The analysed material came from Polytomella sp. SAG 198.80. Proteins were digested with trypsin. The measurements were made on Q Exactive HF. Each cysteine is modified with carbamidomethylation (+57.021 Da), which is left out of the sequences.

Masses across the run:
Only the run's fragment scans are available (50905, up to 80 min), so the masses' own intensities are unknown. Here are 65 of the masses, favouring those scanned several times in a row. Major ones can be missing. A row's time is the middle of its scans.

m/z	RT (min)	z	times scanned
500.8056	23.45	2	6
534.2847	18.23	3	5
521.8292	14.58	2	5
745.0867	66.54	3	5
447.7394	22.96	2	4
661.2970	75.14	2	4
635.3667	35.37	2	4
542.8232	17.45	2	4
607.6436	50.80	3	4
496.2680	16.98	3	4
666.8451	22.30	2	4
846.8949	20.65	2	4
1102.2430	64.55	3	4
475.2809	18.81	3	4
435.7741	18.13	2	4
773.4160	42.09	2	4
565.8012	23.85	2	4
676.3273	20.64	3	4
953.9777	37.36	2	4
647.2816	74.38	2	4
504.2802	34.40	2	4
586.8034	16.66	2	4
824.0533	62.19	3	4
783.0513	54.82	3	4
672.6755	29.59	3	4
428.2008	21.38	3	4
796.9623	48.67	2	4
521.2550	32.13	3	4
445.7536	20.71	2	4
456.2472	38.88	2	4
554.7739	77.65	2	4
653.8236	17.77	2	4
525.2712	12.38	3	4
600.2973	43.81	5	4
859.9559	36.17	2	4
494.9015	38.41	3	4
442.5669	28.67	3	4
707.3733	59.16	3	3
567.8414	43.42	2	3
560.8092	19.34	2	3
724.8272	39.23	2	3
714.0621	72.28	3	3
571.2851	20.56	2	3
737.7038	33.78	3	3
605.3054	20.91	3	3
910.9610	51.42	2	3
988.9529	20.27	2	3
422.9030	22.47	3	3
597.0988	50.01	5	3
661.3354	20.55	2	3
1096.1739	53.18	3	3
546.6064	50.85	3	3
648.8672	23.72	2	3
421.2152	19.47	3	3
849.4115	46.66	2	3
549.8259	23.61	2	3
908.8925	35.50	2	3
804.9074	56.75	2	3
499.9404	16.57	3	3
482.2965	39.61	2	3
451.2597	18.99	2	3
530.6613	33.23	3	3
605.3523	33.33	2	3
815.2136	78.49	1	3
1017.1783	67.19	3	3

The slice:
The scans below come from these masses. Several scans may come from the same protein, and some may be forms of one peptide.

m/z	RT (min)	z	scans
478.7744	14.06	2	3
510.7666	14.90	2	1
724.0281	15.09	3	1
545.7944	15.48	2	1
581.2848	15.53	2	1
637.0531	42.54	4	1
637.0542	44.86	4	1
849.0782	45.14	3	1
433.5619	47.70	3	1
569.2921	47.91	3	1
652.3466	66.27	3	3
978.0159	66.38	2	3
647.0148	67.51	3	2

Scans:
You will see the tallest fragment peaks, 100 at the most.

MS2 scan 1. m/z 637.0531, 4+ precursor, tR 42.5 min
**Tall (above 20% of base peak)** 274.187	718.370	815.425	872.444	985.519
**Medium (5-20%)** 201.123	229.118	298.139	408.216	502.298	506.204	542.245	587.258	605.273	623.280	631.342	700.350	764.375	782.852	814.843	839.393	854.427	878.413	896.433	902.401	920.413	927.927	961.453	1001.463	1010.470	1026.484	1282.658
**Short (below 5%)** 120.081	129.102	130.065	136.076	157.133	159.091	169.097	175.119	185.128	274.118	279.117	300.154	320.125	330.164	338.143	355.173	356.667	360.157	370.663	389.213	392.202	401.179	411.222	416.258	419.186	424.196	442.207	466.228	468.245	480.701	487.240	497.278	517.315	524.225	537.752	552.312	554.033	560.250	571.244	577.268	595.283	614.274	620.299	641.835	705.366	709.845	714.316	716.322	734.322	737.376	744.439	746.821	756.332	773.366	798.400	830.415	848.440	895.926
Marked peaks:
y1+ +R	175.12
y2+ +V	274.19
y4+ +AA	416.26
y5+ +T	517.32
y7+ +CS	764.38
y8+ +N	878.41
y14++	814.84
y16++ +IL	927.93
y17++ +F	1001.46
b2+ +AL	185.13
b3+ +D	300.15
b19+++	734.32
y9-CH4SO+	961.45
y14-CH4SO++	782.85
y16-CH4SO++	895.93
a2+	157.13
F immonium	120.08
y16-CH4SO++ 13C	896.43
Likeliest peptide: ALDIMFILHAEHEM[+15.9949]NCSTAAVR (prob. 90%)
Source protein: Citrate synthase (PPAR00522_LOCUS16963, A0A7S0VEM7, Polytomella parva)

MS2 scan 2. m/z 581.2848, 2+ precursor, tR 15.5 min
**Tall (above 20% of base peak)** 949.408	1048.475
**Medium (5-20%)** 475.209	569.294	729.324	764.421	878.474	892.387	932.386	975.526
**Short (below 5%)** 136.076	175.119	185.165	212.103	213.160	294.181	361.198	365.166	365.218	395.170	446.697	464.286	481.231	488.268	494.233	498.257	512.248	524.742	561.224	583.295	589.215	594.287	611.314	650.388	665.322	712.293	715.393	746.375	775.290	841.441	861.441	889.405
Marked peaks:
y1+ +R	175.12
y2+ +W	361.20
y3+ +H	498.26
y4+ +A	569.29
y5+ +C	729.32
y5++	365.17
y6+ +Y	892.39
y6++	446.70
y7+ +G	949.41
y7++	475.21
y8+ +V	1048.48
y8++	524.74
b2+ +IV	213.16
b8++	494.23
y3-NH3+	481.23
y5-NH3+	712.29
y7-NH3+	932.39
a2+	185.17
Y immonium	136.08
Likeliest peptide: IVGYCAHWR (prob. 99%)
Source protein: Citrate synthase (PPAR00522_LOCUS16963, A0A7S0VEM7, Polytomella parva)

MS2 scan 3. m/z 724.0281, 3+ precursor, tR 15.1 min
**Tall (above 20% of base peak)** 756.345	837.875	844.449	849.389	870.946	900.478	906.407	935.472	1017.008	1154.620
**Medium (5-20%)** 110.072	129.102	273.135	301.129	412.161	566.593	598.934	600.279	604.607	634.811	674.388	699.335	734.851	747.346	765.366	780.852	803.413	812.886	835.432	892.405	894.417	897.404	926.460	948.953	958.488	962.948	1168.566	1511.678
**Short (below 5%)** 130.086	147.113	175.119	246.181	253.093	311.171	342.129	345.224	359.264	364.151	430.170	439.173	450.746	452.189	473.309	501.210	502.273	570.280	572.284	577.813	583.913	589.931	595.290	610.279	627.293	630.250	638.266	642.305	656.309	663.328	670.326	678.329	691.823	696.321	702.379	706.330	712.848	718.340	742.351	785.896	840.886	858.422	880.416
Marked peaks:
y1+ +K	147.11
y2+ +V	246.18
y3+ +L	359.26
y4+ +N	473.31
y7+ +GGD	702.38
y11+	1168.57
y14++ +VFR	785.90
y15++ +V	835.43
y16++ +A	870.95
y17++ +E	935.47
y18++ +Y	1017.01
b2+ +HY	301.13
b3+ +E	430.17
b4+ +A	501.21
b5+ +V	600.28
b6+ +V	699.34
b9++ +FRH	570.28
b10++ +E	634.81
b11++ +A	670.33
b12++ +E	734.85
b15++ +GGD	849.39
b16++ +N	906.41
b17++ +L	962.95
y1-H2O+	129.10
y1-NH3+	130.09
y17-H2O++	926.46
b3-H2O+	412.16
b15-NH3++	840.89
b16-H2O++	897.40
a2+	273.14
a5+	572.28
p-NH3+++	718.34
internal YEA	364.15
H immonium	110.07
Likeliest peptide: HYEAVVFRHEAEGGDNLVK (prob. 99%)
Source protein: Citrate synthase (PPAR00522_LOCUS16963, A0A7S0VEM7, Polytomella parva)

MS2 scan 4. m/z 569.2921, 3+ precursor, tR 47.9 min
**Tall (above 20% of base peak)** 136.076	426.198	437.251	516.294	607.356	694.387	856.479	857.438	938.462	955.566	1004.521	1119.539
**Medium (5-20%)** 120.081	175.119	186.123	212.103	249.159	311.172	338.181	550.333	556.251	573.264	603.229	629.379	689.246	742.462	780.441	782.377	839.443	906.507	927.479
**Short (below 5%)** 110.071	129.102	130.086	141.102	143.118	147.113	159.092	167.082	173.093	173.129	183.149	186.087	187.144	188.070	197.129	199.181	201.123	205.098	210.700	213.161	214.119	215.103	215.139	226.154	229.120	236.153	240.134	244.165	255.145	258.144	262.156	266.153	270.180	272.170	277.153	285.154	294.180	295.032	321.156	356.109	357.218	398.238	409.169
Marked peaks:
y1+ +R	175.12
y2+ +Y	338.18
y3+ +V	437.25
y4+ +L	550.33
y5+ +G	607.36
y6+ +S	694.39
y7+ +Y	857.44
y8+ +F	1004.52
y9+ +D	1119.54
b2+ +LY	277.15
y2-NH3+	321.16
y7-H2O+	839.44
a2+	249.16
internal NV-CO	186.12
internal PN	212.10
internal LV	213.16
internal NV	214.12
internal VD	215.10
internal SGL-H2O	240.13
internal SGL	258.14
internal GLV	270.18
internal PNV	311.17
internal PNVD	426.20
internal PNVDF	573.26
F immonium	120.08
Y immonium	136.08
Likeliest peptide: LYPNVDFYSGLVYR (prob. 99%)
Source protein: Citrate synthase (PPAR00522_LOCUS16963, A0A7S0VEM7, Polytomella parva)

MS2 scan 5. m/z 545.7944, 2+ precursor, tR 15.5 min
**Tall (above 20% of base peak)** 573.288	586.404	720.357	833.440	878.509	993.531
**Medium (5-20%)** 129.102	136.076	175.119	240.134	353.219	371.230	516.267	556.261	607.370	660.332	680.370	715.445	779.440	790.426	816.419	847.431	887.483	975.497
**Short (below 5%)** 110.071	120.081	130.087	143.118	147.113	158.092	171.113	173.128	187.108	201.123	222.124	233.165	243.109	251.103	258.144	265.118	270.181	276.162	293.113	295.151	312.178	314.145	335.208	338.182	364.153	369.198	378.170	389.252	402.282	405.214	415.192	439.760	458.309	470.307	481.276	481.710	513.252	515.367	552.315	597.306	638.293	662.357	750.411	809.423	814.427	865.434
Marked peaks:
y1+ +R	175.12
y2+ +H	312.18
y3+ +G	369.20
y4+ +F	516.27
y5+ +G	573.29
y6+ +F	720.36
y7+ +L	833.44
y8++ +K	481.28
b2+ +EK	258.14
b3+ +L	371.23
y1-NH3+	158.09
y2-NH3+	295.15
y5-NH3+	556.26
y7-NH3+	816.42
b2-H2O+	240.13
b3-H2O+	353.22
internal KLF	389.25
H immonium	110.07
F immonium	120.08
Likeliest peptide: EKLFGFGHR (prob. 99%)
Source protein: Citrate synthase (PPAR00522_LOCUS16963, A0A7S0VEM7, Polytomella parva)

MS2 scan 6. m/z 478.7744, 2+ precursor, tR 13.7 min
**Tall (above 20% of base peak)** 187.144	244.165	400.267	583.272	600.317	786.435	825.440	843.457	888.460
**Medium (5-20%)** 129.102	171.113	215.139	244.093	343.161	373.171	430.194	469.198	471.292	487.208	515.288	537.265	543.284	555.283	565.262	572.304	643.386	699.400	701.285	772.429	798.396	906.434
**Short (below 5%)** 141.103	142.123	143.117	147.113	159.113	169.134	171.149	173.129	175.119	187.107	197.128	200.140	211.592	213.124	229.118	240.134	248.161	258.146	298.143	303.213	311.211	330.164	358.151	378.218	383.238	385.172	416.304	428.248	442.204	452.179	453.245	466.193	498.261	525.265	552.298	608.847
Marked peaks:
y1+ +K	147.11
y2+ +P	244.17
y4+ +NI	471.29
y6+ +VE	699.40
y7+ +S	786.44
y8+ +G	843.46
b2+ +IG	171.11
b3+ +S	258.15
y1-H2O+	129.10
y8-H2O+	825.44
b3-H2O+	240.13
b6-NH3+	583.27
a2+	143.12
internal SV-CO	159.11
internal SV	187.11
internal VE	229.12
internal EN	244.09
internal VEN	343.16
internal GSVE	373.17
internal SVEN	430.19
Likeliest peptide: IGSVENIPK (prob. 99%)
Source protein: Citrate synthase (PPAR00522_LOCUS16963, A0A7S0VEM7, Polytomella parva)

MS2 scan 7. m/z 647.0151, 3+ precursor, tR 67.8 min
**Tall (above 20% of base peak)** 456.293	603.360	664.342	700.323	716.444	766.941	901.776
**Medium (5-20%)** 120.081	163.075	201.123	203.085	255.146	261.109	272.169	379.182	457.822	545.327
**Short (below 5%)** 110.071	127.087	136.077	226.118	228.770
Marked peaks:
y2+ +PR	272.17
y4+ +AI	456.29
y5+ +F	603.36
y6+ +L	716.44
y13++	766.94
b2+ +AM	203.09
y2-NH3+	255.15
internal TV	201.12
internal PQ	226.12
F immonium	120.08
Likeliest peptide: AMGFPPQFFTVLFAIPR (prob. 90%)
Source protein: Citrate synthase (PPAR00522_LOCUS16963, A0A7S0VEM7, Polytomella parva)

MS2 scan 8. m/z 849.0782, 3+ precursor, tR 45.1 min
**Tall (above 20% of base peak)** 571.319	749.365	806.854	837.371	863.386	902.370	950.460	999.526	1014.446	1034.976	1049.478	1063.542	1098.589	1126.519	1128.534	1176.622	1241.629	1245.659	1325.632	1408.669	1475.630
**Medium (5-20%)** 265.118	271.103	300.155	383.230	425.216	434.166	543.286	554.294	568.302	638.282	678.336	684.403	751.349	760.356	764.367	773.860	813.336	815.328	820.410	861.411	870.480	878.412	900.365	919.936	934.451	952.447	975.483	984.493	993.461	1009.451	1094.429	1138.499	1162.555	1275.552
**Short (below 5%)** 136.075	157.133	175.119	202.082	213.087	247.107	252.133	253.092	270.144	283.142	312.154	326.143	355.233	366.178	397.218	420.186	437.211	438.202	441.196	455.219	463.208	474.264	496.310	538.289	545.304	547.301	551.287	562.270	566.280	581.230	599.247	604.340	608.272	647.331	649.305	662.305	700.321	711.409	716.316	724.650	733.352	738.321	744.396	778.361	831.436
The same neutral mass as scan 1, in a different charge state, but 3 min later. A modification may sit on another residue here, which would move the fragments between the two sites. Recurring here: scan 1's b3+, y1+, y7+ and y8+.
Marked peaks:
y1+ +R	175.12
y6+	604.34
y7+ +C	764.37
y8+ +N	878.41
y9+ +M	1009.45
y10+ +E	1138.50
y11+ +H	1275.55
y11++	638.28
y13+ +AE	1475.63
y13++	738.32
y14++ +H	806.85
y15++ +L	863.39
y16++ +I	919.94
y17++ +F	993.46
b3+ +ALD	300.16
a2+	157.13
Likeliest peptide: ALDIM[+15.9949]FILHAEHEMNCSTAAVR (prob. 90%)
Source protein: Citrate synthase (PPAR00522_LOCUS16963, A0A7S0VEM7, Polytomella parva)

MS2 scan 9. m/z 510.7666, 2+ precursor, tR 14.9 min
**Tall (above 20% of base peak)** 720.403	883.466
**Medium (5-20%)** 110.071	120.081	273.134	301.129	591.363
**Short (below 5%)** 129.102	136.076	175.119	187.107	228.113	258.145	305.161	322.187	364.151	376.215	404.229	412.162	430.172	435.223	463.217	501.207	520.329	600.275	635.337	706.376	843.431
Against scan 3, this peptide measures about 1149.54 Da lighter. The peaks in common include scan 3's b2+, b3+, b4+ and b5+.
Marked peaks:
y1+ +R	175.12
y2+ +F	322.19
y4+ +VV	520.33
y5+ +A	591.36
y6+ +E	720.40
y7+ +Y	883.47
b2+ +HY	301.13
b3+ +E	430.17
b4+ +A	501.21
b5+ +V	600.28
y2-NH3+	305.16
y3-NH3+	404.23
b3-H2O+	412.16
a2+	273.13
internal YEA	364.15
internal YEAV	463.22
H immonium	110.07
F immonium	120.08
Y immonium	136.08
Likeliest peptide: HYEAVVFR (prob. 99%)
Source protein: Citrate synthase (PPAR00522_LOCUS16963, A0A7S0VEM7, Polytomella parva)

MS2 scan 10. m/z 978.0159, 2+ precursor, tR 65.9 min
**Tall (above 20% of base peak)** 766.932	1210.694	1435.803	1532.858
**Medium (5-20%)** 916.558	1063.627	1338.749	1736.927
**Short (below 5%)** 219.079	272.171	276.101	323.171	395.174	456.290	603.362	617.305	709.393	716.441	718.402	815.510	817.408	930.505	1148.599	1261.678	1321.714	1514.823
Compared with scan 7, the neutral mass is about 15.99 Da heavier. Shared peaks include scan 7's y2+, y4+, y5+, y6+ and y13++. Shifted by that mass: scan 7's b2+ to 219.08.
Marked peaks:
y2+ +PR	272.17
y4+ +AI	456.29
y5+ +F	603.36
y6+ +L	716.44
y7+ +V	815.51
y8+ +T	916.56
y9+ +F	1063.63
y10+ +F	1210.69
y11+ +Q	1338.75
y12+ +P	1435.80
y12++	718.40
y13+ +P	1532.86
y13++	766.93
b2+ +AM[+15.9949]	219.08
b3+ +G	276.10
y11-NH3+	1321.71
internal PPQ	323.17
internal PPQFF	617.31
Likeliest peptide: AM[+15.9949]GFPPQFFTVLFAIPR (prob. 99%)
Source protein: Citrate synthase (PPAR00522_LOCUS16963, A0A7S0VEM7, Polytomella parva)

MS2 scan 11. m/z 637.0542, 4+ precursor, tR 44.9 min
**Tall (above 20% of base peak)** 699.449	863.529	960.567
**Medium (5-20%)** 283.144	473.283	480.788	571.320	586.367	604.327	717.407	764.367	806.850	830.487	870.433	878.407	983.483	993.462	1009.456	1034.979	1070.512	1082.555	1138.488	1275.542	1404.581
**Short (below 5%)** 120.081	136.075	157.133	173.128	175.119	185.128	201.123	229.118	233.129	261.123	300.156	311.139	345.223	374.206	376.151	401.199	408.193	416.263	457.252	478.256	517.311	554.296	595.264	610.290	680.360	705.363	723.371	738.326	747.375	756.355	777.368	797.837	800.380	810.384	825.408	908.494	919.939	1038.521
The same precursor as scan 1, but 2 min later. A modification may sit on another residue here, which would move the fragments between the two sites. The peaks in common include that scan's b2+, b3+, y1+, y4+, y5+, y7+ and y8+.
Marked peaks:
y1+ +R	175.12
y3+ +AV	345.22
y4+ +A	416.26
y5+ +T	517.31
y7+ +CS	764.37
y8+ +N	878.41
y9+ +M	1009.46
y10+ +E	1138.49
y11+ +H	1275.54
y12+ +E	1404.58
y13++ +A	738.33
y14++ +H	806.85
y16++ +IL	919.94
y17++ +F	993.46
y21+++	825.41
b2+ +AL	185.13
b3+ +D	300.16
y14-H2O++	797.84
a2+	157.13
internal DIM[+15.9949]	376.15
internal IM[+15.9949]F	408.19
F immonium	120.08
Likeliest peptide: ALDIM[+15.9949]FILHAEHEMNCSTAAVR (prob. 99%)
Source protein: Citrate synthase (PPAR00522_LOCUS16963, A0A7S0VEM7, Polytomella parva)

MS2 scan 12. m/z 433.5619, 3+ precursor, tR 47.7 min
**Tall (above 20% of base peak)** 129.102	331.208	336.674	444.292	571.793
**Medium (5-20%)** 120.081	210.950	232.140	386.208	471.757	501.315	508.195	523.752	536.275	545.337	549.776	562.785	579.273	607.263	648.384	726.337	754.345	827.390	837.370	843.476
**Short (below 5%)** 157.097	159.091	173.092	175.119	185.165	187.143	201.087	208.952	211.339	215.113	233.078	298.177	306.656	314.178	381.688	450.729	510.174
Marked peaks:
y1+ +R	175.12
y2+ +G	232.14
y3+ +V	331.21
y4+ +L	444.29
y5+ +T	545.34
y8++ +E[+21.9819]VF	471.76
y9++ +E	536.28
y10++ +A	571.79
b2+ +GV	157.10
b5+ +AEE[+21.9819]	508.20
b6+ +V	607.26
y2-NH3+	215.11
y3-NH3+	314.18
y10-H2O++	562.79
b8-H2O+	837.37
a2+	129.10
a6+	579.27
internal AE-CO	173.09
internal AE	201.09
F immonium	120.08
Likeliest peptide: GVAEEVFTLVGR with a sodium ion in place of a proton (+21.982 Da) (unlocalised) (prob. 90%)
Source protein: Citrate synthase (PPAR00522_LOCUS16963, A0A7S0VEM7, Polytomella parva)

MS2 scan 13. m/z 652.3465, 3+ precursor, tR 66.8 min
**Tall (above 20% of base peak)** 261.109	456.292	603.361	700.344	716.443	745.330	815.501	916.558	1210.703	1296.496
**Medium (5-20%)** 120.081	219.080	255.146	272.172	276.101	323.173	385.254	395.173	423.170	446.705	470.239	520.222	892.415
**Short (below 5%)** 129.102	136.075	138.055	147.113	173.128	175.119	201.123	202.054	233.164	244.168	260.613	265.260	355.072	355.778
Same neutral mass as scan 10, at another charge. Shared peaks include that scan's b3+, y2+, y4+, y5+, y6+, y7+, y8+ and y10+.
Marked peaks:
y1+ +R	175.12
y2+ +P	272.17
y3+ +I	385.25
y4+ +A	456.29
y5+ +F	603.36
y6+ +L	716.44
y7+ +V	815.50
y8+ +T	916.56
y10+ +FF	1210.70
b2+ +AM[+15.9949]	219.08
b3+ +G	276.10
b4+ +F	423.17
b5+ +P	520.22
b7+ +PQ	745.33
b8+ +F	892.42
y2-NH3+	255.15
a4+	395.17
internal TV-CO	173.13
internal TV	201.12
internal PPQ	323.17
internal FPPQ	470.24
F immonium	120.08
Likeliest peptide: AM[+15.9949]GFPPQFFTVLFAIPR (prob. 99%)
Source protein: Citrate synthase (PPAR00522_LOCUS16963, A0A7S0VEM7, Polytomella parva)

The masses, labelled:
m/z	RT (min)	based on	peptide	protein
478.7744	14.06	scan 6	IGSVENIPK	Citrate synthase (A0A7S0VEM7)
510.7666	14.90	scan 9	HYEAVVFR	Citrate synthase (A0A7S0VEM7)
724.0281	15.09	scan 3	HYEAVVFRHEAEGGDNLVK	Citrate synthase (A0A7S0VEM7)
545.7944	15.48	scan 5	EKLFGFGHR	Citrate synthase (A0A7S0VEM7)
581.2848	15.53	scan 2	IVGYCAHWR	Citrate synthase (A0A7S0VEM7)
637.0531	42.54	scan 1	ALDIMFILHAEHEM[+15.9949]NCSTAAVR	Citrate synthase (A0A7S0VEM7)
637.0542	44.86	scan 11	ALDIM[+15.9949]FILHAEHEMNCSTAAVR	Citrate synthase (A0A7S0VEM7)
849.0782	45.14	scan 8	ALDIM[+15.9949]FILHAEHEMNCSTAAVR	Citrate synthase (A0A7S0VEM7)
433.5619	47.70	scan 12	GVAEEVFTLVGR plus a sodium ion in place of a proton (+21.982 Da), site not determined	Citrate synthase (A0A7S0VEM7)
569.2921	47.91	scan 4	LYPNVDFYSGLVYR	Citrate synthase (A0A7S0VEM7)
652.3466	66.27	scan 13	AM[+15.9949]GFPPQFFTVLFAIPR	Citrate synthase (A0A7S0VEM7)
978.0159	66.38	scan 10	AM[+15.9949]GFPPQFFTVLFAIPR	Citrate synthase (A0A7S0VEM7)
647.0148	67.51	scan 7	AMGFPPQFFTVLFAIPR	Citrate synthase (A0A7S0VEM7)

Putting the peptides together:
- Scans 1, 2, 3, 4, 5, 6, 7, 8, 9, 10, 11, 12 and 13: 9 peptides of Citrate synthase (PPAR00522_LOCUS16963, A0A7S0VEM7, Polytomella parva). These scans cover residues 257-278, 317-325, 335-343, 357-368, 393-432 and 456-474 of its 491 residues.